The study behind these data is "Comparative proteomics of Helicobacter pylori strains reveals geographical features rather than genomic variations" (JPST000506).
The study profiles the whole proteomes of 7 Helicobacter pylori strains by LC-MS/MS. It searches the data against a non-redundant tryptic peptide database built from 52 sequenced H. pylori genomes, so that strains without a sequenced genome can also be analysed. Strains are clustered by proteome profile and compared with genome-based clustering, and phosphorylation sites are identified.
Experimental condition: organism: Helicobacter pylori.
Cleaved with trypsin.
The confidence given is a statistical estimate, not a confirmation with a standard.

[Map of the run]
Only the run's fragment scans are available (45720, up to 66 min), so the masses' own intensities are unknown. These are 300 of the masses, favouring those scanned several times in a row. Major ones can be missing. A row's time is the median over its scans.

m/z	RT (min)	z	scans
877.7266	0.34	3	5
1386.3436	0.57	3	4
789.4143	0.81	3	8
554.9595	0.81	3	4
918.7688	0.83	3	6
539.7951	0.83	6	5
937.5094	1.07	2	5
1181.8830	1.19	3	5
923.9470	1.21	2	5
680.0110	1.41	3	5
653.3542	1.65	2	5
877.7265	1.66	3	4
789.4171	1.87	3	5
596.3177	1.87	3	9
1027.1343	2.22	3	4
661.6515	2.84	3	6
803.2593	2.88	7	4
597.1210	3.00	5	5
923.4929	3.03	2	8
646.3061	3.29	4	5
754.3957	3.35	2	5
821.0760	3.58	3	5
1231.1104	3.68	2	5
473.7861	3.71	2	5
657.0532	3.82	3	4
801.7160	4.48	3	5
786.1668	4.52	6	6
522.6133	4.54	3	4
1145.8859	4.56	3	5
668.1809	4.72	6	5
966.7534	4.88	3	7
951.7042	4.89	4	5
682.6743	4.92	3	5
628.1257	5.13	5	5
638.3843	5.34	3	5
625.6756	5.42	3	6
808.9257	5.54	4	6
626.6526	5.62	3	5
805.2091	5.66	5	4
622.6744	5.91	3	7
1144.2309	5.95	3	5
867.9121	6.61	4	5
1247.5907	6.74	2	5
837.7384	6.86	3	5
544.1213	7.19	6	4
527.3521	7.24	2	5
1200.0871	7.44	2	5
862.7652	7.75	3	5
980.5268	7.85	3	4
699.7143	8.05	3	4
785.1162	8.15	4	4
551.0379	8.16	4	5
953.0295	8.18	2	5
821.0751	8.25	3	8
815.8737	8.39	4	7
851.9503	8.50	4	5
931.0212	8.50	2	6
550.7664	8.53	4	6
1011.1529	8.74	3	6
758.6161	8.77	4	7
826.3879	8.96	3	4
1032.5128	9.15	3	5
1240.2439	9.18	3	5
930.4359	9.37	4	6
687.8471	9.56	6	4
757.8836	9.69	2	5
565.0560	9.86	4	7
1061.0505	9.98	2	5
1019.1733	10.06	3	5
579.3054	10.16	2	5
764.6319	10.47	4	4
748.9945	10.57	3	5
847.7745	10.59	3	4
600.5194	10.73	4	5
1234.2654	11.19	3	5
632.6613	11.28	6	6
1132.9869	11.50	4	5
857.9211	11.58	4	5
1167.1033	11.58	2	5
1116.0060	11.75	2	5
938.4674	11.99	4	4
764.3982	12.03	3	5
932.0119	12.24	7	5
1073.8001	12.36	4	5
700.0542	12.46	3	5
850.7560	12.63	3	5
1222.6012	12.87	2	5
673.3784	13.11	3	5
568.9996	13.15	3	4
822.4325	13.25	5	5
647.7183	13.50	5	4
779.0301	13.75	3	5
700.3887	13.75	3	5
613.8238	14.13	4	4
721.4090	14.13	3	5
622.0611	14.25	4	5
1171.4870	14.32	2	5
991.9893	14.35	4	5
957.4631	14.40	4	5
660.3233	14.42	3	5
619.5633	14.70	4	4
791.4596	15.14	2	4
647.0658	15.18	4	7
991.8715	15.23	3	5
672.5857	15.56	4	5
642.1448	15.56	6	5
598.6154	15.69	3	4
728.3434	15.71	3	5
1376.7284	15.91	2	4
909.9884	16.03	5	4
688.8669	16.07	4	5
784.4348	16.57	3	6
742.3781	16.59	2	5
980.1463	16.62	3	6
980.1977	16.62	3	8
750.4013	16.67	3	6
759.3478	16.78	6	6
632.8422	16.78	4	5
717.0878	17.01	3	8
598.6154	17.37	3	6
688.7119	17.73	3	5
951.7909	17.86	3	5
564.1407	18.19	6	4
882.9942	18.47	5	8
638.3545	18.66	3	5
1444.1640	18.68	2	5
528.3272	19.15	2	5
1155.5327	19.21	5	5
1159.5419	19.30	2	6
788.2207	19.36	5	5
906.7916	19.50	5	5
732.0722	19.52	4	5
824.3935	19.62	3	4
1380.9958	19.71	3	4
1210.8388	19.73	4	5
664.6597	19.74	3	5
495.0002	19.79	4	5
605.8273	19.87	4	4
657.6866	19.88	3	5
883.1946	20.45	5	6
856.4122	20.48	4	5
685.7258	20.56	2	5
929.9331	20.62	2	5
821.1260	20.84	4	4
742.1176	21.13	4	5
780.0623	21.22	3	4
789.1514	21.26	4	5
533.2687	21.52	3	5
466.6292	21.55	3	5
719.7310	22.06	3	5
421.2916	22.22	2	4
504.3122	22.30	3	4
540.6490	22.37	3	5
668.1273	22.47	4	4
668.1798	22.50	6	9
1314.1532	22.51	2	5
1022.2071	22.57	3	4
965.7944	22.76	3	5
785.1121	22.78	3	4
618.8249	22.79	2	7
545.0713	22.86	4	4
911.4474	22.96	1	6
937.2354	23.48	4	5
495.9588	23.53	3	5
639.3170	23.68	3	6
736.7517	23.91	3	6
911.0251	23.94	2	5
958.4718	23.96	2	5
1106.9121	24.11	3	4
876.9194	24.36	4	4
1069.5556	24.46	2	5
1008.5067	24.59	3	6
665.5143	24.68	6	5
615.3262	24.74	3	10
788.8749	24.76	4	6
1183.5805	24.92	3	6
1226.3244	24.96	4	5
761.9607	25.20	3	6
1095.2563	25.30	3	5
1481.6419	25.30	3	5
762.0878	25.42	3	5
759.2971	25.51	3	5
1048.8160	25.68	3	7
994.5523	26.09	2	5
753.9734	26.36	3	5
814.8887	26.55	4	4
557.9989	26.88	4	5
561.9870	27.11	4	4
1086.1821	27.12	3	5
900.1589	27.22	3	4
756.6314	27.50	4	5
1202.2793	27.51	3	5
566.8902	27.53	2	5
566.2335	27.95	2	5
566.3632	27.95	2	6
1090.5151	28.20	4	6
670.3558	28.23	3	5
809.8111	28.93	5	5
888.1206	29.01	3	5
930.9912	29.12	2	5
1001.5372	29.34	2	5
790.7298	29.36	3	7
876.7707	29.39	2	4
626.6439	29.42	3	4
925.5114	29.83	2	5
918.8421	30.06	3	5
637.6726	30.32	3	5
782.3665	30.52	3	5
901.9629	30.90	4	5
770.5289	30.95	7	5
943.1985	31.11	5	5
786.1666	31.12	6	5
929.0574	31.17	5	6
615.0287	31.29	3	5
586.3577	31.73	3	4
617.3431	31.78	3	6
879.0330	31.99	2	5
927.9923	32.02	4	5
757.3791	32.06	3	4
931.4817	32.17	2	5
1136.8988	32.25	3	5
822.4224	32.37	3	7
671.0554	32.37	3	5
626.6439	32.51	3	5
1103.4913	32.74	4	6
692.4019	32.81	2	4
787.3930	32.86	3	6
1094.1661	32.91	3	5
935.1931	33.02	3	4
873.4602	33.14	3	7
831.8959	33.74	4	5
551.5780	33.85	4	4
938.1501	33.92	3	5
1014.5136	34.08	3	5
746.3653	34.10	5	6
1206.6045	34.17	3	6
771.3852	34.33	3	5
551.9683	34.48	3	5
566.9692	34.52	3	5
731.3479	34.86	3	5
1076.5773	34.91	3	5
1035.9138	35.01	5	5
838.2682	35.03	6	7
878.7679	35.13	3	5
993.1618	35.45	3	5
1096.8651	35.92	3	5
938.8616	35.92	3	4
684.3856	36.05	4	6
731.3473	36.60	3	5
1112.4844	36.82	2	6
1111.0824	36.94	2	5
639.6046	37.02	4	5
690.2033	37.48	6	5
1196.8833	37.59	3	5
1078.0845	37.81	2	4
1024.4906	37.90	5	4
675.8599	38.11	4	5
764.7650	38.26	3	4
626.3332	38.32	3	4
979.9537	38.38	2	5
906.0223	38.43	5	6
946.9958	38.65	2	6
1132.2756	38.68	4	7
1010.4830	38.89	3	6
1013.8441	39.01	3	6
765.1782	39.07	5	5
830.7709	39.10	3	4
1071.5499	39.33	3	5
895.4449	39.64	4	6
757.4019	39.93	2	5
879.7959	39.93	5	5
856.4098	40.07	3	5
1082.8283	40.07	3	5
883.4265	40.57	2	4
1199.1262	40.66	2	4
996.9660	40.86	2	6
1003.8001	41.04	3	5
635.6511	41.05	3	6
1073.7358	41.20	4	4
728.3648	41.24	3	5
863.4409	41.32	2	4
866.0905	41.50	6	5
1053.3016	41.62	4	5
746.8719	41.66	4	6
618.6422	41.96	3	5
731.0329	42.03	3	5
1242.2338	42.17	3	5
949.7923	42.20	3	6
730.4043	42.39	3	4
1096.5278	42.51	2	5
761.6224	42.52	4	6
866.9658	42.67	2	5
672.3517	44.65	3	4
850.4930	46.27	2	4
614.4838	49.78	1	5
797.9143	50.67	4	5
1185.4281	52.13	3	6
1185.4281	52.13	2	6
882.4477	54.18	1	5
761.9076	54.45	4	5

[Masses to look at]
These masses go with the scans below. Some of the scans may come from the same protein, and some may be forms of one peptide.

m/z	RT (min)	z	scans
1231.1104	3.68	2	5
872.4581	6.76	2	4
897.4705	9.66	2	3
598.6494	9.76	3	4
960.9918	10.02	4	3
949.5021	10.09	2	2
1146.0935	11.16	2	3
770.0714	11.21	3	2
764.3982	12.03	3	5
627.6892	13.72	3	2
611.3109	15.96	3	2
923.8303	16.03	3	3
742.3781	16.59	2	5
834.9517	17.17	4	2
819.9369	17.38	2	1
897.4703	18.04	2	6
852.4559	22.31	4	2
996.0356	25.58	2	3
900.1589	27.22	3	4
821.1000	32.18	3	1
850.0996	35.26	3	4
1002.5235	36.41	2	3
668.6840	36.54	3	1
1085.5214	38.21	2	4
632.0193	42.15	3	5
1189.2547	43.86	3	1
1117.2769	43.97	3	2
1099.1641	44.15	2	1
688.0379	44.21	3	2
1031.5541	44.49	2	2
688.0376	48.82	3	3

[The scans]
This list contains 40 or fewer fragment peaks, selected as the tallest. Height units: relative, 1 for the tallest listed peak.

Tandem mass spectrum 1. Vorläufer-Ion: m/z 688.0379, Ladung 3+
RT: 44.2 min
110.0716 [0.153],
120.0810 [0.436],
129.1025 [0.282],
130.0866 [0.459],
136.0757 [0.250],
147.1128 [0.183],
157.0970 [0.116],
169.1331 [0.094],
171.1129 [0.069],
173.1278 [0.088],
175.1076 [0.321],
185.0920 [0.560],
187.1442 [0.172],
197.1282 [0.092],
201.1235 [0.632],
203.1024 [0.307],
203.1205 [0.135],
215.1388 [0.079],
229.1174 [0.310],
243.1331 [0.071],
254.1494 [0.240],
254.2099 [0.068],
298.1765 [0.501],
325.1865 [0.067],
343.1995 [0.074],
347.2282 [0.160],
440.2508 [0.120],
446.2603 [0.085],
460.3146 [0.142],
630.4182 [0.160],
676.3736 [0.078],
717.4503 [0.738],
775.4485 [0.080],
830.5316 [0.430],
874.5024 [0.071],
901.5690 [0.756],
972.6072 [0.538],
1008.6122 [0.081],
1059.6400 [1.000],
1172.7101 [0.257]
Peak identities: [(147.1128, "y1 +K"), (446.2603, "y4 +LEG"), (676.3736, "y6 +MV"), (775.4485, "y7 +V"), (874.5024, "y8 +V"), (229.1174, "b2 +DL"), (129.1025, "y1-H2O"), (130.0866, "y1-NH3"), (201.1235, "a2"), (254.1494, "internal-GPV"), (120.0810, "F immonium")]
Top hit: DLIEFMVSGPVVVMVLEGK, probable, 90%
Source protein: Nucleoside diphosphate kinase (ndk, P56075)
Probable second peptide in the scan: TTLSAAISAVLSLK, charge 2, m/z 687.91; its peaks: b2 203.1024, y3 347.2282, y4 460.3146, y6 630.4182, y7 717.4503, y8 830.5316, y9 901.5690, y10 972.6072, y11 1059.6400

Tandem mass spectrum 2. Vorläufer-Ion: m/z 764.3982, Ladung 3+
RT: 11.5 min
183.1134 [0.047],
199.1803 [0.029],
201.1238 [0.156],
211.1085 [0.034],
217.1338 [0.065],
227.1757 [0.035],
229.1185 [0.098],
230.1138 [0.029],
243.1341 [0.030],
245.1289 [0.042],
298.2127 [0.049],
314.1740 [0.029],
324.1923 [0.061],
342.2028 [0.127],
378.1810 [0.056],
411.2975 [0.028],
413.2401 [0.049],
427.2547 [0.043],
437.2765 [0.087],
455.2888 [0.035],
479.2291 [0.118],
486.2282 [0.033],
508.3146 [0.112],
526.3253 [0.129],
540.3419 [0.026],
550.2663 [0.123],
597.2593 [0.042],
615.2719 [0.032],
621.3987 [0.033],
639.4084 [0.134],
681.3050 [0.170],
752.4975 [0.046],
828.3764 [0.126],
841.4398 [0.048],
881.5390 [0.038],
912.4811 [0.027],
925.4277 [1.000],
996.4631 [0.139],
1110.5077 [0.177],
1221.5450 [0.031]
Peak identities: [(378.1810, "y3 +C(cam)AK"), (479.2291, "y4 +T"), (550.2663, "y5 +A"), (681.3050, "y6 +M"), (828.3764, "y7 +F"), (925.4277, "y8 +P"), (996.4631, "y9 +A"), (1110.5077, "y10 +N"), (229.1185, "b2 +EV"), (342.2028, "b3 +I"), (455.2888, "b4 +L"), (526.3253, "b5 +A"), (639.4084, "b6 +L"), (752.4975, "b7 +L"), (881.5390, "b8 +E"), (1221.5450, "y11-NH3"), (211.1085, "b2-H2O"), (324.1923, "b3-H2O"), (437.2765, "b4-H2O"), (508.3146, "b5-H2O"), (621.3987, "b6-H2O"), (201.1238, "a2"), (199.1803, "internal-IL-CO"), (217.1338, "internal-PF-CO"), (227.1757, "internal-IL"), (230.1138, "internal-TQ"), (243.1341, "internal-LE"), (245.1289, "internal-PF"), (298.2127, "internal-ILA"), (314.1740, "internal-LEA"), (411.2975, "internal-ILAL"), (427.2547, "internal-ALLE")]
Top hit: EVILALLEATQNAPFMATC(cam)AK, secure, 99%
Source protein: a variant or close relative of 3-deoxy-manno-octulosonate cytidylyltransferase (kdsB, O25016)

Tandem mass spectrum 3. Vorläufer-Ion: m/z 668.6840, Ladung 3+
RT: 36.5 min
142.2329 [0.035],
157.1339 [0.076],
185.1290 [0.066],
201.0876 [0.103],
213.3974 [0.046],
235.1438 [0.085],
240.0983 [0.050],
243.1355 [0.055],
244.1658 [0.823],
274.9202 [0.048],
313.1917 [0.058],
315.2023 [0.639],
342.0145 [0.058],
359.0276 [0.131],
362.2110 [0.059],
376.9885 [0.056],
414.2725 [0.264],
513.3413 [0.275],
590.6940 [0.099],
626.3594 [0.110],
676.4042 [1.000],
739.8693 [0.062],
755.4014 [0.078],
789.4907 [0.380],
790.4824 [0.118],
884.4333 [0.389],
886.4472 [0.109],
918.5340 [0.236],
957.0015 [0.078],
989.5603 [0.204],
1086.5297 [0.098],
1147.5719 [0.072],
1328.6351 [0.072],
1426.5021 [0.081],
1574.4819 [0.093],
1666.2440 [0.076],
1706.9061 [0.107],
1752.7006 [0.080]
Peak identities: [(244.1658, "y2 +PK"), (315.2023, "y3 +A"), (414.2725, "y4 +V"), (513.3413, "y5 +V"), (676.4042, "y6 +Y"), (789.4907, "y7 +I"), (918.5340, "y8 +E"), (989.5603, "y9 +A"), (185.1290, "b2 +AL"), (626.3594, "b6"), (755.4014, "b7 +E"), (884.4333, "b8 +E"), (1086.5297, "b10 +MA"), (1328.6351, "b12 +EI"), (157.1339, "a2"), (201.0876, "internal-AE"), (243.1355, "internal-LE"), (362.2110, "internal-YVV")]
Top hit: ALEQALEEMAEIYVVAPK, secure, 99%
Source protein: 5'-nucleotidase SurE (surE, A0AB37UYU7)

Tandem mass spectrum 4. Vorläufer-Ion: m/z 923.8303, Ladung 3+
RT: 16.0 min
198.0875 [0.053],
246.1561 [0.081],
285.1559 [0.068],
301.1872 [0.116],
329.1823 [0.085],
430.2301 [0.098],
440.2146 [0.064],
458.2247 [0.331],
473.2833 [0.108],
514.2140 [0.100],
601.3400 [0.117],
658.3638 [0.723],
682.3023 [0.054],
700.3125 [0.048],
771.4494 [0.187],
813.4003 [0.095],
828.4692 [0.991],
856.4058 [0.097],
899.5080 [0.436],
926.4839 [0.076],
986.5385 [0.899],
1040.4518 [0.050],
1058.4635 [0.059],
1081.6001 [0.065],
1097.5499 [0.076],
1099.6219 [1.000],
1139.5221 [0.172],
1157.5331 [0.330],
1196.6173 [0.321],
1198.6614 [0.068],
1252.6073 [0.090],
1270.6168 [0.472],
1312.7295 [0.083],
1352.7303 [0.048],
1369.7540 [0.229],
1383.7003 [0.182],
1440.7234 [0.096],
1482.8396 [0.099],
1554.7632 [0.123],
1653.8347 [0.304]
Peak identities: -
Top hit: no reliable match

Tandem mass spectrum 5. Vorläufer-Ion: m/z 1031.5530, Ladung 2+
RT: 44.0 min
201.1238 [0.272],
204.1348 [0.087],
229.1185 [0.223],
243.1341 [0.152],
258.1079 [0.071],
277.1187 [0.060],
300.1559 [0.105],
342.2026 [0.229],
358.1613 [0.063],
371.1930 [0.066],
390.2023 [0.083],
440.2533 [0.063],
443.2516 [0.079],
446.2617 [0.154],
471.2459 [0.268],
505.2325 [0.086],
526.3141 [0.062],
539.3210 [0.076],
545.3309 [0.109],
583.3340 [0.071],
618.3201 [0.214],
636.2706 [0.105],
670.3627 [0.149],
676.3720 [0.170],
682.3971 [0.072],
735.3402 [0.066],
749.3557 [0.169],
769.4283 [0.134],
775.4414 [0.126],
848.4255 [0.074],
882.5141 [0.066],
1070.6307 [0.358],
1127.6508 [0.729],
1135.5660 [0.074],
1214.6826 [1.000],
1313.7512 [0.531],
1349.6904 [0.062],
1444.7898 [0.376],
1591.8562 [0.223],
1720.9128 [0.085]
Same neutral mass as scan 1, in a different charge state and at about the same time. The peaks in common include that scan's b2, y4, y6 and y7.
Peak identities: [(204.1348, "y2 +GK"), (446.2617, "y4 +LE"), (545.3309, "y5 +V"), (676.3720, "y6 +M"), (775.4414, "y7 +V"), (1070.6307, "y10 +PVV"), (1127.6508, "y11 +G"), (1214.6826, "y12 +S"), (1313.7512, "y13 +V"), (1444.7898, "y14 +M"), (1591.8562, "y15 +F"), (1720.9128, "y16 +E"), (229.1185, "b2 +DL"), (342.2026, "b3 +I"), (471.2459, "b4 +E"), (618.3201, "b5 +F"), (749.3557, "b6 +M"), (848.4255, "b7 +V"), (201.1238, "a2"), (443.2516, "a4"), (243.1341, "internal-IE"), (277.1187, "internal-EF"), (300.1559, "internal-LEG"), (390.2023, "internal-IEF")]
Top hit: DLIEFMVSGPVVVMVLEGK, secure, 99%
Source protein: Nucleoside diphosphate kinase (ndk, P56075)

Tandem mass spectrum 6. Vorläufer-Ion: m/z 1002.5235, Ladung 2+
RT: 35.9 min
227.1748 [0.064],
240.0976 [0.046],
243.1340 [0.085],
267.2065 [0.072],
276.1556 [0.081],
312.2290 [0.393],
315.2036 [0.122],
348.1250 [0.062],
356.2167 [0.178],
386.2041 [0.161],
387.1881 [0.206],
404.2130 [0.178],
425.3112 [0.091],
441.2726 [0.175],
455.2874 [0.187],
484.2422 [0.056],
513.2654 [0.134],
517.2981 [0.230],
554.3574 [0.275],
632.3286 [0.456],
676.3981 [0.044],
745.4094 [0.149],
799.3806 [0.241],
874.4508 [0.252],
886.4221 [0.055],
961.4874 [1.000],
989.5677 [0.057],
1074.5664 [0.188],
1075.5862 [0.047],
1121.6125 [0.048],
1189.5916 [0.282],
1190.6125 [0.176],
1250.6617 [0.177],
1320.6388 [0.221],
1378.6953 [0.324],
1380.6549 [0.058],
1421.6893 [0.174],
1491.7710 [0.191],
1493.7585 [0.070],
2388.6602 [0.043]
The same neutral mass as scan 3, at another charge. Shared peaks include that scan's y3, y6 and y9.
Peak identities: [(315.2036, "y3 +APK"), (676.3981, "y6 +YVV"), (989.5677, "y9 +AEI"), (1378.6953, "y12 +EEM"), (1491.7710, "y13 +L"), (513.2654, "b5")]
Top hit: ALEQALEEMAEIYVVAPK, probable, 90%
Source protein: 5'-nucleotidase SurE (surE, A0AB37UYU7)

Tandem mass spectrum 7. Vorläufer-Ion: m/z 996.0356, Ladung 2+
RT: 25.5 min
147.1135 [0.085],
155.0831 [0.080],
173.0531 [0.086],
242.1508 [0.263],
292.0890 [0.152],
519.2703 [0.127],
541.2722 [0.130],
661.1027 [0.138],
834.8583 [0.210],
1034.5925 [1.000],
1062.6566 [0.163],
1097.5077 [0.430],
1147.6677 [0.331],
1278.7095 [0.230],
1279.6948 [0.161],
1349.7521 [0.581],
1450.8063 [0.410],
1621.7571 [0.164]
Peak identities: [(147.1135, "y1 +K"), (1034.5925, "y10"), (1147.6677, "y11 +L"), (1278.7095, "y12 +M"), (1349.7521, "y13 +A"), (1450.8063, "y14 +T"), (242.1508, "b2 +LQ"), (541.2722, "b5 +NNA")]
Top hit: LQNNATAMLAFAALESVVK, probable, 90%
Source protein: Cag pathogenicity island protein (HP0529, Q75WX7)

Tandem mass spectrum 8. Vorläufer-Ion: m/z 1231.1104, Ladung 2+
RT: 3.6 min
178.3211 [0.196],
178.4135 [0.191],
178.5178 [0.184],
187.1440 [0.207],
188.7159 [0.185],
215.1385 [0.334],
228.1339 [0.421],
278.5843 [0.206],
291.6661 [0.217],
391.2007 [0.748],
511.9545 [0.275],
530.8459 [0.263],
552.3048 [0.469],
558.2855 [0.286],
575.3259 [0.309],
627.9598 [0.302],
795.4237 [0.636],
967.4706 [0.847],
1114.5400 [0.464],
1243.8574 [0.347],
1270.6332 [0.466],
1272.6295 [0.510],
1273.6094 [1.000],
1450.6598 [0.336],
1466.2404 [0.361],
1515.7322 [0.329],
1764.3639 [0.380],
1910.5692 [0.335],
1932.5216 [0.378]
Peak identities: [(552.3048, "y4"), (795.4237, "y7 +GSV"), (967.4706, "y9 +GD"), (1114.5400, "y10 +F"), (1272.6295, "y12 +SA"), (228.1339, "b2 +NL"), (391.2007, "b3 +Y"), (575.3259, "b5 +LA"), (558.2855, "b5-NH3")]
Top hit: NLYLAAETEALSAFGDGSVYLEK, probable, 90%
Source protein: Biotin carboxylase (EGW01_02270, A0A3N5DD14)

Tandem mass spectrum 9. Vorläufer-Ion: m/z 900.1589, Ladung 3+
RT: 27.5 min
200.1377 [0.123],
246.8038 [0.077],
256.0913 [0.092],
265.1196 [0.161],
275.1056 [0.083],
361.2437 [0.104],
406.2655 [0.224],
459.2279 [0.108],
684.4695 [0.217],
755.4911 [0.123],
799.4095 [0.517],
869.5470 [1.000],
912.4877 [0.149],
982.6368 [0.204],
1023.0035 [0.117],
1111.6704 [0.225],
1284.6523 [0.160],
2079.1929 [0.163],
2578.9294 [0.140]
Peak identities: [(361.2437, "y3 +TIK"), (684.4695, "y6 +PIL"), (755.4911, "y7 +A"), (869.5470, "y8 +N"), (982.6368, "y9 +I"), (1111.6704, "y10 +E"), (275.1056, "b2-H2O"), (459.2279, "b4-H2O"), (265.1196, "a2")]
Top hit: EYLALAQGIIEEEQEINAPILTIK, probable, 90%
Source protein: RNA pseudouridylate synthase (RGC63_01785, A0AAW9KMH2)

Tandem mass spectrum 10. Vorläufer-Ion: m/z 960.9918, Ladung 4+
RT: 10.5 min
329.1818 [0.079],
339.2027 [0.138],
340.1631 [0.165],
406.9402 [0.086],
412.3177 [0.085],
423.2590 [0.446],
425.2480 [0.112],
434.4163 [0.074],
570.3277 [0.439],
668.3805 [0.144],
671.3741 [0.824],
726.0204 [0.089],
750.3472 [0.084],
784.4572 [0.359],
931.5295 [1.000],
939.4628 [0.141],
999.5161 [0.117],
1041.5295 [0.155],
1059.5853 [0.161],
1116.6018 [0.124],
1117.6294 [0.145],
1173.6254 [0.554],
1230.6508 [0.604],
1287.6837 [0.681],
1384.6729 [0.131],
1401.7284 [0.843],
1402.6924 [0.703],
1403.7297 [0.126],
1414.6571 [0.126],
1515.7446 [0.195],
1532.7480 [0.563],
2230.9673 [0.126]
Peak identities: [(423.2590, "y3 +YIK"), (570.3277, "y4 +F"), (671.3741, "y5 +T"), (784.4572, "y6 +I"), (931.5295, "y7 +F"), (1059.5853, "y8 +Q"), (1116.6018, "y9 +G"), (1173.6254, "y10 +G"), (1230.6508, "y11 +G"), (1287.6837, "y12 +G"), (1401.7284, "y13 +N"), (1532.7480, "y14 +M"), (329.1818, "b3 +TLN"), (999.5161, "b18^2+"), (1384.6729, "y13-NH3"), (1515.7446, "y14-NH3"), (1041.5295, "b19-NH3^2+"), (339.2027, "internal-PQI"), (340.1631, "internal-NPQ")]
Top hit: TLNPQIAQVFISHEQGSFTPIMNGGGGQFITFYIK, probable, 90%
Source protein: a variant or close relative of SurA protein (B0X64_04930, A0A4Y4XKU2)

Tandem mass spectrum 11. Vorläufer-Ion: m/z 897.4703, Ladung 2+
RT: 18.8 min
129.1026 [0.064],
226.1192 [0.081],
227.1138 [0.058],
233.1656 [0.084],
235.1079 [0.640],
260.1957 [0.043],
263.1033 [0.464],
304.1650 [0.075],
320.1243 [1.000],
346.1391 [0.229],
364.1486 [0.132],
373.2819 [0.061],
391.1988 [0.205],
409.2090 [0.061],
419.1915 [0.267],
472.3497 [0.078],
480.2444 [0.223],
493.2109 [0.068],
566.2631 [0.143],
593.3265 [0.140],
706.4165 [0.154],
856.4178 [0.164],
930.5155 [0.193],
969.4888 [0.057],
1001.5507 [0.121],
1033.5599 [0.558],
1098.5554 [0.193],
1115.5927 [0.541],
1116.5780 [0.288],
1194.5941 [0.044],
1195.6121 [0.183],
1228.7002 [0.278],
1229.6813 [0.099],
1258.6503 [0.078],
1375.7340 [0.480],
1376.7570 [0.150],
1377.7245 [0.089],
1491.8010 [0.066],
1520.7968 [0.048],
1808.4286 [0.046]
Peak identities: [(260.1957, "y2 +IK"), (373.2819, "y3 +L"), (472.3497, "y4 +V"), (263.1033, "b2 +DF"), (129.1026, "y1-H2O"), (235.1079, "a2")]
Top hit: DFDVFINADGIDVLIK, probable, 90%
Source protein: a variant or close relative of Small ribosomal subunit protein bS1 (rpsA, P56008)

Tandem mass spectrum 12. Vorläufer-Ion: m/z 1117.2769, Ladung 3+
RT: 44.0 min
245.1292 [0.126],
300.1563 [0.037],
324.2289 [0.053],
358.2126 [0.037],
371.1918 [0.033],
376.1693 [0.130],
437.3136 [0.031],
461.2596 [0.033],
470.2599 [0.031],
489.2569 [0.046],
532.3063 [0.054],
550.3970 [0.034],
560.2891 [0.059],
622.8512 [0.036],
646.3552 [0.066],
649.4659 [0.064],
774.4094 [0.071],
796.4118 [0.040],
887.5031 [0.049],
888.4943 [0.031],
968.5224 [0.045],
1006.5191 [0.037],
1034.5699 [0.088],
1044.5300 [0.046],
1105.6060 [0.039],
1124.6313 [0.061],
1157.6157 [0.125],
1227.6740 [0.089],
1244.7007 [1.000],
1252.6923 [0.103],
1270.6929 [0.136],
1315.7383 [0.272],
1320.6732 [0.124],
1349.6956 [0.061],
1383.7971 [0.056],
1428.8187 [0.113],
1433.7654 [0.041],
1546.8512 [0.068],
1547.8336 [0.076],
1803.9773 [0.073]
Peak identities: [(532.3063, "y5"), (646.3552, "y6 +N"), (774.4094, "y7 +Q"), (887.5031, "y8 +L"), (1034.5699, "y9 +F"), (1244.7007, "y11 +PI"), (622.8512, "y11^2+"), (1315.7383, "y12 +A"), (1428.8187, "y13 +I"), (1803.9773, "y16 +PFM"), (324.2289, "b3 +ILP"), (437.3136, "b4 +L"), (550.3970, "b5 +L"), (649.4659, "b6 +V"), (1270.6929, "b11"), (1383.7971, "b12 +L"), (1546.8512, "b13 +Y"), (1227.6740, "y11-NH3"), (1105.6060, "b10-H2O"), (1252.6923, "b11-H2O"), (245.1292, "internal-PF"), (358.2126, "internal-PIF"), (376.1693, "internal-PFM"), (489.2569, "internal-PFMI"), (560.2891, "internal-PFMIA")]
Top hit: ILPLLVEEDTFLYPFMIAPIFLQNNASIK, secure, 99%
Source protein: Lon protease (lon, A0A6F8EKQ1)

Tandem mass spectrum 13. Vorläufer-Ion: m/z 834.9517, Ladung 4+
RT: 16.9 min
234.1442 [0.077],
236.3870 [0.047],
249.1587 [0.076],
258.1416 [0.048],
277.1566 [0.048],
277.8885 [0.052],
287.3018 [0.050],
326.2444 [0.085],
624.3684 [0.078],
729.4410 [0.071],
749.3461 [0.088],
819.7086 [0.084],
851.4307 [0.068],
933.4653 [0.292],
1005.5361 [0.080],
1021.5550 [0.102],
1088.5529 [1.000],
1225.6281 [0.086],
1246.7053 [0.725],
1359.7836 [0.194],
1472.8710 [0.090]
Peak identities: [(1088.5529, "y9"), (1225.6281, "y10 +H"), (851.4307, "y14^2+"), (326.2444, "b3 +LIV"), (1246.7053, "b11"), (1359.7836, "b12 +I"), (1472.8710, "b13 +I"), (249.1587, "internal-IY-CO"), (277.1566, "internal-IY")]
Top hit: LIVLNHQSLLDIIYLEAYHPSNIC(cam)WIAK, probable, 90%
Source protein: 1-acyl-sn-glycerol-3-phosphate acyltransferase (B0X41_07475, A0AB36KBR4)

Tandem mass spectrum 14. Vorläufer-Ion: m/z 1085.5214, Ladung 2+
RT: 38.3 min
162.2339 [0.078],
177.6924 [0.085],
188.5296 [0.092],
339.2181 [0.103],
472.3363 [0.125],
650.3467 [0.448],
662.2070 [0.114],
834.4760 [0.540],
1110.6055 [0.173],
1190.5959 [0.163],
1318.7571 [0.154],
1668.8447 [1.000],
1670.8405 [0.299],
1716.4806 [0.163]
Peak identities: [(650.3467, "y5"), (834.4760, "y7 +AI"), (1110.6055, "y9 +YL"), (1668.8447, "y14")]
Top hit: IDDGTPSDC(cam)VYLAINELFK, uncertain, 60%
Source protein: 5'-nucleotidase SurE (surE, A0AB37UYU7), if the peptide is right

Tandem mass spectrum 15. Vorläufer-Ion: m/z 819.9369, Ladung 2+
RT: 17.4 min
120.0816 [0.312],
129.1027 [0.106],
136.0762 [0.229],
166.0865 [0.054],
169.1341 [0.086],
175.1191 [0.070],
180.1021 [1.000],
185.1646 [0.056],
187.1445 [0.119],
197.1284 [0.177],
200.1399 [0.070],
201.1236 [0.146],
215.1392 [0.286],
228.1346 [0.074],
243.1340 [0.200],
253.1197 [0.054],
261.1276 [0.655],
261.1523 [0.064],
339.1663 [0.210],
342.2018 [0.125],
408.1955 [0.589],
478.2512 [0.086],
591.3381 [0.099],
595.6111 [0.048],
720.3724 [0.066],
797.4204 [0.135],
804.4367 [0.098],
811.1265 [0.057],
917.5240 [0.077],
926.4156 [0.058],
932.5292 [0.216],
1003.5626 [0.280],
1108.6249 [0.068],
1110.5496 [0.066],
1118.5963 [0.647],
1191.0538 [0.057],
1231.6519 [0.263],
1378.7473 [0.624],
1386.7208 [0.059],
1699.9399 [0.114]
Peak identities: [(478.2512, "y4"), (591.3381, "y5 +I"), (720.3724, "y6 +E"), (932.5292, "y8 +LV"), (1003.5626, "y9 +A"), (1118.5963, "y10 +D"), (1378.7473, "y12 +FL"), (261.1276, "b2 +LM(ox)"), (408.1955, "b3 +F"), (129.1027, "y1-H2O"), (197.1284, "b2-CH4SO"), (187.1445, "internal-IT-CO"), (215.1392, "internal-IT"), (243.1340, "internal-EI"), (342.2018, "internal-LVE"), (120.0816, "F immonium")]
Top hit: LM(ox)FLDALVEITETK, secure, 99%
Source protein: Efflux RND transporter permease subunit HefC (hefC, A0A7K1P0W8)

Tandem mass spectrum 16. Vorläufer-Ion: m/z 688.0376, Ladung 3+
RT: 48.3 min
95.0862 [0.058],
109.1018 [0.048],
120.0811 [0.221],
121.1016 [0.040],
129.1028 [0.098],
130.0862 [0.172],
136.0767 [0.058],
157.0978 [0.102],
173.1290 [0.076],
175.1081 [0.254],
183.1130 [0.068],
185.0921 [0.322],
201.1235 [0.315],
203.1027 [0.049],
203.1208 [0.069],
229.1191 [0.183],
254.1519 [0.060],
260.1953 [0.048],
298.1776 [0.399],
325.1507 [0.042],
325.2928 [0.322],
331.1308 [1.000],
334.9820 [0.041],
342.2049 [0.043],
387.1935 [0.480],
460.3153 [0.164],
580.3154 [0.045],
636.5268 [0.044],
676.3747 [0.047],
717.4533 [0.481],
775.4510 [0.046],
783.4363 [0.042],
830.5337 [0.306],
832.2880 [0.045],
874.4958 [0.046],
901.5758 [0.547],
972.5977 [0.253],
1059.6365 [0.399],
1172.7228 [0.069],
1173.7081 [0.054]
Same neutral mass as scan 5, at another charge, but 4 min later. The peaks in common include scan 5's b2, b3, y6 and y7.
Peak identities: [(676.3747, "y6"), (775.4510, "y7 +V"), (874.4958, "y8 +V"), (229.1191, "b2 +DL"), (342.2049, "b3 +I"), (129.1028, "y1-H2O"), (130.0862, "y1-NH3"), (201.1235, "a2"), (120.0811, "F immonium")]
Top hit: DLIEFMVSGPVVVMVLEGK, probable, 90%
Source protein: Nucleoside diphosphate kinase (ndk, P56075)

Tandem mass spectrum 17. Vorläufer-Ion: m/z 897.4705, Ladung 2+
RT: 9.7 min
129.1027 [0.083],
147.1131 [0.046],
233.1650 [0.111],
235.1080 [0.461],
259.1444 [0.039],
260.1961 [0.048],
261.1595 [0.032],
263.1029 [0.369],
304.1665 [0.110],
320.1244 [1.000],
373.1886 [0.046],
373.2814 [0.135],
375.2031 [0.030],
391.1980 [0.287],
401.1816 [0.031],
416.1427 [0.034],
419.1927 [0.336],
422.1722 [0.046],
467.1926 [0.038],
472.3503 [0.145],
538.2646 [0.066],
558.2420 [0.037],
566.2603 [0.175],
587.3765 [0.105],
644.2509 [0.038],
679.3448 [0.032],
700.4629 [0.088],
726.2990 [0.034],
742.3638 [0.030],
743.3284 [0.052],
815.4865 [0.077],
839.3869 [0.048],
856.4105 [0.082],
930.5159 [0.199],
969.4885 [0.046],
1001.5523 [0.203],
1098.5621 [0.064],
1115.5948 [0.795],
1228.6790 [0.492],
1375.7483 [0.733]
The same precursor as scan 11, but 9 min earlier. Shared peaks include that scan's b2, y2, y3 and y4.
Peak identities: [(147.1131, "y1 +K"), (260.1961, "y2 +I"), (373.2814, "y3 +L"), (472.3503, "y4 +V"), (587.3765, "y5 +D"), (700.4629, "y6 +I"), (263.1029, "b2 +DF"), (129.1027, "y1-H2O"), (235.1080, "a2"), (375.2031, "internal-FIN")]
Top hit: DFDVFINADGIDVLIK, probable, 90%
Source protein: a variant or close relative of Small ribosomal subunit protein bS1 (rpsA, P56008)

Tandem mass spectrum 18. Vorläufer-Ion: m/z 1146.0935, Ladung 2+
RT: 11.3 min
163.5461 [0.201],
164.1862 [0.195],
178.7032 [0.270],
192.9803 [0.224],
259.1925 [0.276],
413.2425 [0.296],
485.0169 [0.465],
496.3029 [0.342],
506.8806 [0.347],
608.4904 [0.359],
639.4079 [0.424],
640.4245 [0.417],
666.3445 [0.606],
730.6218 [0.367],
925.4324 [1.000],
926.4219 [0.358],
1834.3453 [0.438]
Peak identities: [(925.4324, "y8"), (639.4079, "b6")]
Top hit: EVILALLEATQNAPFMATC(cam)AK, uncertain, 60%
Source protein: a variant or close relative of 3-deoxy-manno-octulosonate cytidylyltransferase (kdsB, O25016), if the peptide is right

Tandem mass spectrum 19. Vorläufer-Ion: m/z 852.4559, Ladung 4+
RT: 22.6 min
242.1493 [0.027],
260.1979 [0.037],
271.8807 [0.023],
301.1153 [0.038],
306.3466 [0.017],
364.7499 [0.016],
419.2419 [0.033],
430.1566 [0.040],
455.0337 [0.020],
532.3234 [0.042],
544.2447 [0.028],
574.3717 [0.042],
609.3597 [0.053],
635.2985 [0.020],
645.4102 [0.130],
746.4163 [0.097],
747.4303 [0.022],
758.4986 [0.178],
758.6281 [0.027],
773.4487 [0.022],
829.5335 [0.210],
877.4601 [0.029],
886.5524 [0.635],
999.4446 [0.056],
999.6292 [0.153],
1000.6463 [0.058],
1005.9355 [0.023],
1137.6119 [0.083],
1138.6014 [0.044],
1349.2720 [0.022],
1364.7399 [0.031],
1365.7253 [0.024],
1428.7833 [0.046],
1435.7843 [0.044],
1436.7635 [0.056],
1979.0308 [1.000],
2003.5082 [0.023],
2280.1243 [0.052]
Peak identities: [(260.1979, "y2 +LK"), (609.3597, "y5 +YSV"), (746.4163, "y6 +H"), (877.4601, "y7 +M"), (1137.6119, "y9 +FL"), (1364.7399, "y11 +NL"), (1435.7843, "y12 +A"), (1979.0308, "y18"), (2280.1243, "y21 +GDE"), (419.2419, "b4"), (532.3234, "b5 +L"), (645.4102, "b6 +L"), (758.4986, "b7 +L"), (829.5335, "b8 +A"), (886.5524, "b9 +G"), (999.6292, "b10 +I"), (1428.7833, "b14"), (242.1493, "internal-IQ"), (301.1153, "internal-QGD"), (430.1566, "internal-QGDE"), (574.3717, "internal-PHLLL")]
Top hit: APHLLLLAGIQGDEPGGFNAANLFLMHYSVLK, secure, 99%
Source protein: Purine-nucleoside phosphorylase (HGK51_01895, A0ABD7CBY2)

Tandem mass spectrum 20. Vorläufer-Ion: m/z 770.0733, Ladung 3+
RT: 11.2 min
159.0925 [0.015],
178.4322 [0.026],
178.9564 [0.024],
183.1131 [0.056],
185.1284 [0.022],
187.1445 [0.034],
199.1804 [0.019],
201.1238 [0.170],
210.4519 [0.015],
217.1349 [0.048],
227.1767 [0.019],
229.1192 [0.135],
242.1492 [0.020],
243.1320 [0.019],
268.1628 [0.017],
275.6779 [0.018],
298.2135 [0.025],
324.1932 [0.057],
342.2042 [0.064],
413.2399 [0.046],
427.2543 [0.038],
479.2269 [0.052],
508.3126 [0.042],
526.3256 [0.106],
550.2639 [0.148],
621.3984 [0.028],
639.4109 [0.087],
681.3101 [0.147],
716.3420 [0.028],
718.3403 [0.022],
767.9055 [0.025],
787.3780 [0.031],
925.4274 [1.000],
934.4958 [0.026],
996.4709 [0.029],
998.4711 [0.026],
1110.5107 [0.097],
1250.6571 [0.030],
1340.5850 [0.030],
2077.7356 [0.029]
Peak identities: [(479.2269, "y4"), (550.2639, "y5 +A"), (229.1192, "b2 +EV"), (342.2042, "b3 +I"), (526.3256, "b5 +LA"), (639.4109, "b6 +L"), (324.1932, "b3-H2O"), (508.3126, "b5-H2O"), (621.3984, "b6-H2O"), (201.1238, "a2"), (298.2135, "internal-ILA"), (427.2543, "internal-ALLE")]
Top hit: EVILALLEATKNAPFM(ox)ATC(cam)AK isolated at M+1, favoured, 70%; EVILALLEATKN(deam)APFM(ox)ATC(cam)AK, outside chance, 10%; EVILALLEATKNAP(ox)FMATC(cam)AK isolated at M+1, outside chance, 10%
Source protein: 3-deoxy-manno-octulosonate cytidylyltransferase (kdsB, O25016)

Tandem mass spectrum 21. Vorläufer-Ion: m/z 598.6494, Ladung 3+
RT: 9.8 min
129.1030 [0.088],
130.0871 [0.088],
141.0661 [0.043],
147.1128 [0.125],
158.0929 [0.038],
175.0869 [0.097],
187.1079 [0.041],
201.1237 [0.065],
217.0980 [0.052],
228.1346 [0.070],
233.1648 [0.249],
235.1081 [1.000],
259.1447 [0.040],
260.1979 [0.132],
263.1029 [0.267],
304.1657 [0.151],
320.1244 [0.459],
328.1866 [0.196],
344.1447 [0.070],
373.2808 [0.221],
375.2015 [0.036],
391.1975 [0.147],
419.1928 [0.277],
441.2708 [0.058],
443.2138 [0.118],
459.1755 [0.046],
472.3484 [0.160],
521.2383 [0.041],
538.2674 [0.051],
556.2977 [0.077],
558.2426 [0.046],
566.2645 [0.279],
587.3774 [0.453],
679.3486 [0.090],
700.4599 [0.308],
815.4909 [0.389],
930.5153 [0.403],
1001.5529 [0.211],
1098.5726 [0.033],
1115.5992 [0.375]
The same neutral mass as scan 17, in a different charge state and at about the same time. The peaks in common include scan 17's b2, y1, y2, y3, y4, y5 and y6.
Peak identities: [(147.1128, "y1 +K"), (260.1979, "y2 +I"), (373.2808, "y3 +L"), (472.3484, "y4 +V"), (587.3774, "y5 +D"), (700.4599, "y6 +I"), (263.1029, "b2 +DF"), (129.1030, "y1-H2O"), (130.0871, "y1-NH3"), (235.1081, "a2"), (328.1866, "internal-IDV"), (375.2015, "internal-FIN"), (441.2708, "internal-IDVL")]
Top hit: DFDVFINADGIDVLIK, probable, 90%
Source protein: a variant or close relative of Small ribosomal subunit protein bS1 (rpsA, P56008)

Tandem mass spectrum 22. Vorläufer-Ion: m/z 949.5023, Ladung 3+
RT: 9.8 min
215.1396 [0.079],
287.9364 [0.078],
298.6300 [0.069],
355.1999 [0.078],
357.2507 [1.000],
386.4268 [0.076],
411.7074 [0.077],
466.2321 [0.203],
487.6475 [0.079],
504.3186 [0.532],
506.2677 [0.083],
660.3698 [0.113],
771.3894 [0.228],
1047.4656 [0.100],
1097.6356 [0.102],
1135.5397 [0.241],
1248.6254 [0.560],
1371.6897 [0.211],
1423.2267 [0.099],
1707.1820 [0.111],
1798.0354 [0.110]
Peak identities: [(357.2507, "y3 +PLK"), (504.3186, "y4 +F"), (1371.6897, "y11"), (1135.5397, "b10"), (1248.6254, "b11 +I")]
Top hit: KTPQEYAM(ox)GLILLDYNQSFLFPLK isolated at M+1, uncertain, 60%
Source protein: Tol-Pal system protein TolB (tolB, O25751), if the peptide is right

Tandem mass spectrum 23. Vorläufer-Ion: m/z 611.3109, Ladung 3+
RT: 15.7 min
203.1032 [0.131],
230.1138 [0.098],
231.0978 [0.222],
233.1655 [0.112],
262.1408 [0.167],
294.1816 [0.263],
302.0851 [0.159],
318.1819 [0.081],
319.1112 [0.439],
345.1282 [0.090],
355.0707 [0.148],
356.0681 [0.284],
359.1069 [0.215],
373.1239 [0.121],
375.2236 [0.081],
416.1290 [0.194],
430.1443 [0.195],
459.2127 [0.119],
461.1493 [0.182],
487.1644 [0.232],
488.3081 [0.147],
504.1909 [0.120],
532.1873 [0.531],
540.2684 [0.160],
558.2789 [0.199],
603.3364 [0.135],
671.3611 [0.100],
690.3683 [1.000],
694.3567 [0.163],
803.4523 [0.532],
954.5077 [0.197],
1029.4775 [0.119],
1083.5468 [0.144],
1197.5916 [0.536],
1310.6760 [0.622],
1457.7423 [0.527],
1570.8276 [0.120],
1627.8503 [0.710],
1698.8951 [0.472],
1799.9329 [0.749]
Peak identities: [(262.1408, "y2 +DK"), (375.2236, "y3 +L"), (488.3081, "y4 +L"), (603.3364, "y5 +D"), (690.3683, "y6 +S"), (803.4523, "y7 +L"), (231.0978, "b2 +TE"), (459.2127, "b4 +ID"), (558.2789, "b5 +V"), (671.3611, "b6 +L"), (1029.4775, "b9 +DNE"), (540.2684, "b5-H2O"), (203.1032, "a2")]
Top hit: TEIDVLDNELSDLLDK, secure, 99%
Source protein: chorismate mutase (F7218_00940, A0A086RSR3)

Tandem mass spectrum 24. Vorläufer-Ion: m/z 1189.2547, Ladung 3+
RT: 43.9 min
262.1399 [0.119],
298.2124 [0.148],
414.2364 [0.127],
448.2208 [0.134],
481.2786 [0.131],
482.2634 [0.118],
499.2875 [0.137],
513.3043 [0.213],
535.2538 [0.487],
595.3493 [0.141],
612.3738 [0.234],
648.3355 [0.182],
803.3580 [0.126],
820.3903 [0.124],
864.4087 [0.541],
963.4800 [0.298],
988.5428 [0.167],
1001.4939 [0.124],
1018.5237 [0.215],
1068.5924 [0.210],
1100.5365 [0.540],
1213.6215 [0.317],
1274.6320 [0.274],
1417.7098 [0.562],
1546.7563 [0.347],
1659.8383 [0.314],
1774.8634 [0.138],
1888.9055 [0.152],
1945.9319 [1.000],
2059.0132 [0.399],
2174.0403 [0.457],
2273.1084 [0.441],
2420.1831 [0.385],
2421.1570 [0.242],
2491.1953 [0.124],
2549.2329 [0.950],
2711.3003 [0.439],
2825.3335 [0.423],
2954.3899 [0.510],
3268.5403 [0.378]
Peak identities: [(262.1399, "y2 +DK"), (448.2208, "y3 +W"), (535.2538, "y4 +S"), (648.3355, "y5 +I"), (864.4087, "y7 +SE"), (963.4800, "y8 +V"), (1100.5365, "y9 +H"), (1213.6215, "y10 +L"), (1417.7098, "y12 +GF"), (1546.7563, "y13 +E"), (1659.8383, "y14 +I"), (1774.8634, "y15 +D"), (1888.9055, "y16 +N"), (1945.9319, "y17 +G"), (2059.0132, "y18 +I"), (2174.0403, "y19 +D"), (2273.1084, "y20 +V"), (2420.1831, "y21 +F"), (2491.1953, "y22 +A"), (1274.6320, "y23^2+ +G"), (2711.3003, "y24 +Y"), (2825.3335, "y25 +N"), (2954.3899, "y26 +E"), (3268.5403, "y29 +SNI"), (298.2124, "b3 +VVV"), (499.2875, "b5 +SN"), (612.3738, "b6 +I"), (1018.5237, "b9 +ENY"), (481.2786, "b5-H2O"), (482.2634, "b5-NH3"), (595.3493, "b6-NH3"), (1001.4939, "b9-NH3"), (414.2364, "internal-VSNI")]
Top hit: VVVSNIENYGAFVDIGNDIEGFLHVSEISWDK, secure, 99%
Source protein: a variant or close relative of Small ribosomal subunit protein bS1 (rpsA, P56008)

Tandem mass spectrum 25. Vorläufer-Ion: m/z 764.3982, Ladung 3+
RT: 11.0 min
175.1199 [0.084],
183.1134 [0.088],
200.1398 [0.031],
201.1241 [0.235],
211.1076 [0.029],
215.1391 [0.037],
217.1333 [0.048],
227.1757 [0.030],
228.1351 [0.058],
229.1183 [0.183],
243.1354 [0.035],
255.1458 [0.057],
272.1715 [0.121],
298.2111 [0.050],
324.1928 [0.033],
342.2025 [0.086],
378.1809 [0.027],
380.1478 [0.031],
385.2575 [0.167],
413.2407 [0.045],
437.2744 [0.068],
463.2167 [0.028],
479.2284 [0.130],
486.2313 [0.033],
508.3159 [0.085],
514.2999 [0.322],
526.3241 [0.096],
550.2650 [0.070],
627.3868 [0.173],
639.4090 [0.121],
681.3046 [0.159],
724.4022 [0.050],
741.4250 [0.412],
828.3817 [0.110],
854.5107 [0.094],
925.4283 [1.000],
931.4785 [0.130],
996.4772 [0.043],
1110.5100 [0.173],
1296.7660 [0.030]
The same precursor as scan 2. Shared peaks include that scan's b6, y3, y4, y5, y6, y7, y8 and y10.
Peak identities: [(378.1809, "y3 +C(cam)AK"), (479.2284, "y4 +T"), (550.2650, "y5 +A"), (681.3046, "y6 +M"), (828.3817, "y7 +F"), (925.4283, "y8 +P"), (463.2167, "y8^2+"), (1110.5100, "y10 +NA"), (229.1183, "b2 +EV"), (342.2025, "b3 +I"), (526.3241, "b5 +LA"), (639.4090, "b6 +L"), (200.1398, "y2-H2O"), (211.1076, "b2-H2O"), (324.1928, "b3-H2O"), (437.2744, "b4-H2O"), (508.3159, "b5-H2O"), (201.1241, "a2"), (215.1391, "internal-LE-CO"), (227.1757, "internal-IL"), (243.1354, "internal-LE"), (298.2111, "internal-ILA")]
Top hit: EVILALLEATQNAPFMATC(cam)AK, secure, 99%
Source protein: a variant or close relative of 3-deoxy-manno-octulosonate cytidylyltransferase (kdsB, O25016)
Probable second peptide in the scan: LDYTSSTSNNYAYAHAVETLLNLEIPR, charge 4, m/z 764.63; its peaks: y1 175.1199, y2 272.1715, y3 385.2575, y4 514.2999, y5 627.3868, y6 741.4250, y7 854.5107

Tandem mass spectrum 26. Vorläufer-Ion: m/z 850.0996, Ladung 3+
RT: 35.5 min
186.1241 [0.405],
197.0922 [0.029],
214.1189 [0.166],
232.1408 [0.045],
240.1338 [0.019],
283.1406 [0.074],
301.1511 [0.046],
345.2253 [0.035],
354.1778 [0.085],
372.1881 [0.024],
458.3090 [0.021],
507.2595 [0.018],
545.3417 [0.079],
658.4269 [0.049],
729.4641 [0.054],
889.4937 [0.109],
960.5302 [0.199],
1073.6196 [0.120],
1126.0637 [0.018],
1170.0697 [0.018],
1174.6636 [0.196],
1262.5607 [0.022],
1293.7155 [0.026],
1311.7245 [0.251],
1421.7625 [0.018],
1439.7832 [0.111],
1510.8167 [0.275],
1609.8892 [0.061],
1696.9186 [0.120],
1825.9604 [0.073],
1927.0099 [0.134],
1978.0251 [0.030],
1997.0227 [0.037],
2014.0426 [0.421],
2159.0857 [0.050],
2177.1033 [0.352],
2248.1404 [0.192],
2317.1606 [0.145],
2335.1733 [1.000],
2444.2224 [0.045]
Peak identities: [(232.1408, "y2 +GR"), (345.2253, "y3 +L"), (458.3090, "y4 +L"), (545.3417, "y5 +S"), (658.4269, "y6 +L"), (729.4641, "y7 +A"), (889.4937, "y8 +C(cam)"), (960.5302, "y9 +A"), (1073.6196, "y10 +L"), (1174.6636, "y11 +T"), (1311.7245, "y12 +H"), (1439.7832, "y13 +Q"), (1510.8167, "y14 +A"), (1609.8892, "y15 +V"), (1696.9186, "y16 +S"), (1825.9604, "y17 +E"), (1927.0099, "y18 +T"), (2014.0426, "y19 +S"), (2177.1033, "y20 +Y"), (2248.1404, "y21 +A"), (2335.1733, "y22 +S"), (214.1189, "b2 +NV"), (301.1511, "b3 +S"), (372.1881, "b4 +A"), (2317.1606, "b22"), (1293.7155, "y12-H2O"), (1421.7625, "y13-H2O"), (1997.0227, "y19-NH3"), (2159.0857, "y20-H2O"), (197.0922, "b2-NH3"), (283.1406, "b3-H2O"), (354.1778, "b4-H2O"), (186.1241, "a2")]
Top hit: NVSAYSTESVAQHTLAC(cam)ALSLLGR, secure, 99%
Source protein: D-3-phosphoglycerate dehydrogenase (A0A6F8E8B2)

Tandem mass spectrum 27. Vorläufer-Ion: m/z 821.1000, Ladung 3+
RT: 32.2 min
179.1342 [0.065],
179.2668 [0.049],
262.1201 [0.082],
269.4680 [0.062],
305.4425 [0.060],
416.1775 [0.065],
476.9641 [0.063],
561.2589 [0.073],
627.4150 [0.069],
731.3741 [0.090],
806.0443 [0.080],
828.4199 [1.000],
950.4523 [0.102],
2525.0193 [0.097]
Peak identities: [(561.2589, "y5"), (731.3741, "y7 +GI"), (828.4199, "y8 +P"), (262.1201, "b2 +FN"), (416.1775, "y3-NH3")]
Top hit: FNLPILMLIDTAGAYPGIGAEER, uncertain, 60%
Source protein: a variant or close relative of Acetyl-coenzyme A carboxylase carboxyl transferase subunit alpha (accA, O25283), if the peptide is right

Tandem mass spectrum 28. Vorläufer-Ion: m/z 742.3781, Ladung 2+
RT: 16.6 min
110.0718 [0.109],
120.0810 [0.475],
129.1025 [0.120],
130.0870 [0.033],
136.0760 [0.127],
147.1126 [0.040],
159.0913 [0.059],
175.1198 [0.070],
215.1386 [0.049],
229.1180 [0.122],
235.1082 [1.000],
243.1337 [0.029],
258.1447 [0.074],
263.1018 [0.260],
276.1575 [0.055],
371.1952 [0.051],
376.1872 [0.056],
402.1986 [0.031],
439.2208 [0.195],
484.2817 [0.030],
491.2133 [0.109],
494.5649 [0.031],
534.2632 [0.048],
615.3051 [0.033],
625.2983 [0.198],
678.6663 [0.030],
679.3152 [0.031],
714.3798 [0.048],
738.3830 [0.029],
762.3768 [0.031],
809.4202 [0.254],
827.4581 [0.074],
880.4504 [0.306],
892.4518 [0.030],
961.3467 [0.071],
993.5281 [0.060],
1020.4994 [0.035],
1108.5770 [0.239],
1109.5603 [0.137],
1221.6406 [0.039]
Peak identities: [(147.1126, "y1 +K"), (276.1575, "y2 +E"), (439.2208, "y3 +Y"), (625.2983, "y4 +W"), (738.3830, "y5 +L"), (809.4202, "y6 +A"), (880.4504, "y7 +A"), (993.5281, "y8 +L"), (1108.5770, "y9 +D"), (1221.6406, "y10 +I"), (263.1018, "b2 +DF"), (376.1872, "b3 +I"), (491.2133, "b4 +D"), (129.1025, "y1-H2O"), (130.0870, "y1-NH3"), (258.1447, "y2-H2O"), (235.1082, "a2"), (229.1180, "internal-ID"), (371.1952, "internal-DLAA"), (120.0810, "F immonium"), (136.0760, "Y immonium"), (159.0913, "W immonium")]
Top hit: DFIDLAALWYEK, secure, 99%
Source protein: Chorismate dehydratase (mqnA, A0A1Q9J9N7)

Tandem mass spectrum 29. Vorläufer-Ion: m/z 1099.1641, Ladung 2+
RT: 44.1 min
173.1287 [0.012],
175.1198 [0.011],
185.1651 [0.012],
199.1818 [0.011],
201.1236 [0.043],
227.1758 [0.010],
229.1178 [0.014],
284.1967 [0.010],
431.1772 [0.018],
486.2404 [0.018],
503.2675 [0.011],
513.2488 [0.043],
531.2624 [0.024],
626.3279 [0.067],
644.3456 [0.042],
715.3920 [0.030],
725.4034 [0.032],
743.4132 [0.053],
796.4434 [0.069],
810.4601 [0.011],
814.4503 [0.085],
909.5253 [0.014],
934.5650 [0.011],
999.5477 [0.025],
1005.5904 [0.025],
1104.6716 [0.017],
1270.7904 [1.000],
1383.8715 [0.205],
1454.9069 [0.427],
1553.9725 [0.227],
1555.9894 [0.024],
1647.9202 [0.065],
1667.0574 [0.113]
Peak identities: [(175.1198, "y1 +R"), (1270.7904, "y11"), (1383.8715, "y12 +I"), (1454.9069, "y13 +A"), (1553.9725, "y14 +V"), (1667.0574, "y15 +L"), (531.2624, "b6"), (644.3456, "b7 +L"), (743.4132, "b8 +V"), (814.4503, "b9 +A"), (513.2488, "b6-H2O"), (626.3279, "b7-H2O"), (725.4034, "b8-H2O"), (796.4434, "b9-H2O"), (909.5253, "b10-H2O"), (503.2675, "a6"), (199.1818, "internal-LL-CO"), (227.1758, "internal-LL"), (284.1967, "internal-GLL")]
Top hit: ATGMGLLVAIPAIVIYNLLVR, probable, 90%
Source protein: Putative biopolymer transport protein ExbB-like 2 (HP_1445, O25986) (or a close relative)

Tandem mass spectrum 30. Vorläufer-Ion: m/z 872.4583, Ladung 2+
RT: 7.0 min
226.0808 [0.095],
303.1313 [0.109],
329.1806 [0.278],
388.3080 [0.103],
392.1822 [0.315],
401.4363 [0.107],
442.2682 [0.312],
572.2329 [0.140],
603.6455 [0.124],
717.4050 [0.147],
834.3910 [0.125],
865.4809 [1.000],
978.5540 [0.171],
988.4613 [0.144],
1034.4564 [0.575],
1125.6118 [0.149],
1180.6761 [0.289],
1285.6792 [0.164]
Peak identities: [(865.4809, "y7"), (978.5540, "y8 +L"), (1125.6118, "y9 +M(ox)"), (392.1822, "b3 +IDY")]
Top hit: IDYLNM(ox)LPFDVFIK, favoured, 80%
Source protein: Chorismate dehydratase (mqnA, A0A1Q9J9N7), if the peptide is right

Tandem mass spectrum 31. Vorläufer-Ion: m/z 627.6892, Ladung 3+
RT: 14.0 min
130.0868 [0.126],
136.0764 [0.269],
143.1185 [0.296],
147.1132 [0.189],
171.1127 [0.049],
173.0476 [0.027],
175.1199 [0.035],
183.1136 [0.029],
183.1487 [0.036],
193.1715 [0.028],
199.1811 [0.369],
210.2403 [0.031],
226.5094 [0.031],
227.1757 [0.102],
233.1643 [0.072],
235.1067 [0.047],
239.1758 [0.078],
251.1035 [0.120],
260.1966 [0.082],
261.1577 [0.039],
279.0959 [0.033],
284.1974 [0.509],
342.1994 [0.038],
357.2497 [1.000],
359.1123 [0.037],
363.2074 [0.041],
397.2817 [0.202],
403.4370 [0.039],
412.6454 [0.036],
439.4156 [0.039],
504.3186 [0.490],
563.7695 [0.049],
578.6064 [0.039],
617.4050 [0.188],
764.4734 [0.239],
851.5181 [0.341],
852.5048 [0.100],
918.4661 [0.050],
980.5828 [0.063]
Peak identities: [(147.1132, "y1 +K"), (260.1966, "y2 +L"), (357.2497, "y3 +P"), (504.3186, "y4 +F"), (617.4050, "y5 +L"), (764.4734, "y6 +F"), (171.1127, "b2 +GL"), (284.1974, "b3 +I"), (397.2817, "b4 +L"), (130.0868, "y1-NH3"), (143.1185, "a2"), (199.1811, "internal-LI-CO"), (227.1757, "internal-LI"), (233.1643, "internal-FL-CO"), (235.1067, "internal-SF"), (251.1035, "internal-DY-CO"), (261.1577, "internal-FL"), (279.0959, "internal-DY"), (136.0764, "Y immonium")]
Top hit: GLILLDYNQSFLFPLK, secure, 99%
Source protein: Tol-Pal system protein TolB (tolB, O25751)

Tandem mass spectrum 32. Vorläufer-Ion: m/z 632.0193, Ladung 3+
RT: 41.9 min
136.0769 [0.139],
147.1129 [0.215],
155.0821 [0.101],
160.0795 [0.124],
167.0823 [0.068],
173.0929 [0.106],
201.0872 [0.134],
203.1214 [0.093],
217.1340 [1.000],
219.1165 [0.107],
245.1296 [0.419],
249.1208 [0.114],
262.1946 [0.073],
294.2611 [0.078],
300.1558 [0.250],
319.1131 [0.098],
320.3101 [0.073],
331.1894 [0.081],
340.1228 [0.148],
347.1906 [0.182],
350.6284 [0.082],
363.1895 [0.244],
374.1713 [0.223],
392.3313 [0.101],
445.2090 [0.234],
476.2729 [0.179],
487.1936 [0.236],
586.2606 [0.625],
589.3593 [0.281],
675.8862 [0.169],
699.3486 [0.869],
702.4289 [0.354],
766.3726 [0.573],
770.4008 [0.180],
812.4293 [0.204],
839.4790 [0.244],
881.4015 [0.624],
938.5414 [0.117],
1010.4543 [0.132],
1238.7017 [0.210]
Peak identities: [(147.1129, "y1 +K"), (839.4790, "y7"), (938.5414, "y8 +V"), (675.8862, "y12^2+"), (245.1296, "b2 +PF"), (374.1713, "b3 +E"), (445.2090, "b4 +A"), (173.0929, "y3-NH3^2+"), (217.1340, "a2"), (300.1558, "internal-EAV")]
Top hit: PFEAVIGLEVHVQLNTK, probable, 90%
Source protein: Aspartyl/glutamyl-tRNA(Asn/Gln) amidotransferase subunit B (gatB, O25372)
Probable second peptide in the scan: DSHFVILAEDGNTFEAK, charge 3, m/z 631.64; its peaks: b3 340.1228, y3 347.1906, b4 487.1936, b5 586.2606, b6 699.3486, y7 766.3726, b7 812.4293, y8 881.4015

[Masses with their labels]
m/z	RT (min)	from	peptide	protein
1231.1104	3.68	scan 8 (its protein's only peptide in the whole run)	NLYLAAETEALSAFGDGSVYLEK	Biotin carboxylase (A0A3N5DD14) (rests on one peptide)
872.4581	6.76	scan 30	IDYLNM(ox)LPFDVFIK (uncertain)	mqnA, if the peptide is right
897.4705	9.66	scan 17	DFDVFINADGIDVLIK	a variant or close relative of rpsA
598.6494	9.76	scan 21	DFDVFINADGIDVLIK	a variant or close relative of rpsA
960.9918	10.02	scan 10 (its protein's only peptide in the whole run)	TLNPQIAQVFISHEQGSFTPIMNGGGGQFITFYIK	a variant or close relative of SurA protein (A0A4Y4XKU2) (rests on one peptide)
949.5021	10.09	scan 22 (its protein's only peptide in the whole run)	KTPQEYAM(ox)GLILLDYNQSFLFPLK isolated at M+1 (uncertain)	tolB, if the peptide is right (rests on one peptide)
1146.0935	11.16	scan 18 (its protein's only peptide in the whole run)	EVILALLEATQNAPFMATC(cam)AK (uncertain)	a variant or close relative of kdsB, if the peptide is right (rests on one peptide)
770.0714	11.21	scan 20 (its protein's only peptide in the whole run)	EVILALLEATKNAPFM(ox)ATC(cam)AK isolated at M+1 (modification uncertain)	kdsB (rests on one peptide)
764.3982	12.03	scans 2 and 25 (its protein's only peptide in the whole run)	EVILALLEATQNAPFMATC(cam)AK	a variant or close relative of kdsB (rests on one peptide)
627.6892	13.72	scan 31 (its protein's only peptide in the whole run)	GLILLDYNQSFLFPLK	tolB (rests on one peptide)
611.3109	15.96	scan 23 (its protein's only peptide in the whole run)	TEIDVLDNELSDLLDK	chorismate mutase (A0A086RSR3) (rests on one peptide)
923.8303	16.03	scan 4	unknown	-
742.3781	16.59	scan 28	DFIDLAALWYEK	mqnA
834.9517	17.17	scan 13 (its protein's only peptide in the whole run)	LIVLNHQSLLDIIYLEAYHPSNIC(cam)WIAK	1-acyl-sn-glycerol-3-phosphate acyltransferase (A0AB36KBR4) (rests on one peptide)
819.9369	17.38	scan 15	LM(ox)FLDALVEITETK	hefC
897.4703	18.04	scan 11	DFDVFINADGIDVLIK	a variant or close relative of rpsA
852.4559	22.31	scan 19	APHLLLLAGIQGDEPGGFNAANLFLMHYSVLK	Purine-nucleoside phosphorylase (A0ABD7CBY2)
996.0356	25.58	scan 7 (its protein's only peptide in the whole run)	LQNNATAMLAFAALESVVK	Cag pathogenicity island protein (Q75WX7) (rests on one peptide)
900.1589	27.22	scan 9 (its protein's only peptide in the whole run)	EYLALAQGIIEEEQEINAPILTIK	RNA pseudouridylate synthase (A0AAW9KMH2) (rests on one peptide)
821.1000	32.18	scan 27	FNLPILMLIDTAGAYPGIGAEER (uncertain)	a variant or close relative of accA, if the peptide is right
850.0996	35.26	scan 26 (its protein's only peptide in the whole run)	NVSAYSTESVAQHTLAC(cam)ALSLLGR	D-3-phosphoglycerate dehydrogenase (A0A6F8E8B2) (rests on one peptide)
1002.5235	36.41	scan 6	ALEQALEEMAEIYVVAPK	surE
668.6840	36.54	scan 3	ALEQALEEMAEIYVVAPK	surE
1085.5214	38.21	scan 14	IDDGTPSDC(cam)VYLAINELFK (uncertain)	surE, if the peptide is right
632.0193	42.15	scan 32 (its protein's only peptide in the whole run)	PFEAVIGLEVHVQLNTK	gatB (rests on one peptide)
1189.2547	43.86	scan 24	VVVSNIENYGAFVDIGNDIEGFLHVSEISWDK	a variant or close relative of rpsA
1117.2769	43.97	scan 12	ILPLLVEEDTFLYPFMIAPIFLQNNASIK	lon
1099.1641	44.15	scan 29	ATGMGLLVAIPAIVIYNLLVR	HP_1445 (or a close relative)
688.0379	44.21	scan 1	DLIEFMVSGPVVVMVLEGK	ndk
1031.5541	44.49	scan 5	DLIEFMVSGPVVVMVLEGK	ndk
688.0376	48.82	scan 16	DLIEFMVSGPVVVMVLEGK	ndk

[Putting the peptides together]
- Scans 2, 20 and 25: 2 peptides of 3-deoxy-manno-octulosonate cytidylyltransferase (kdsB, O25016) or of its close relatives. Scan 18 may belong here too.
- Scans 11, 17, 21 and 24: 2 peptides of Small ribosomal subunit protein bS1 (rpsA, P56008) or of its close relatives.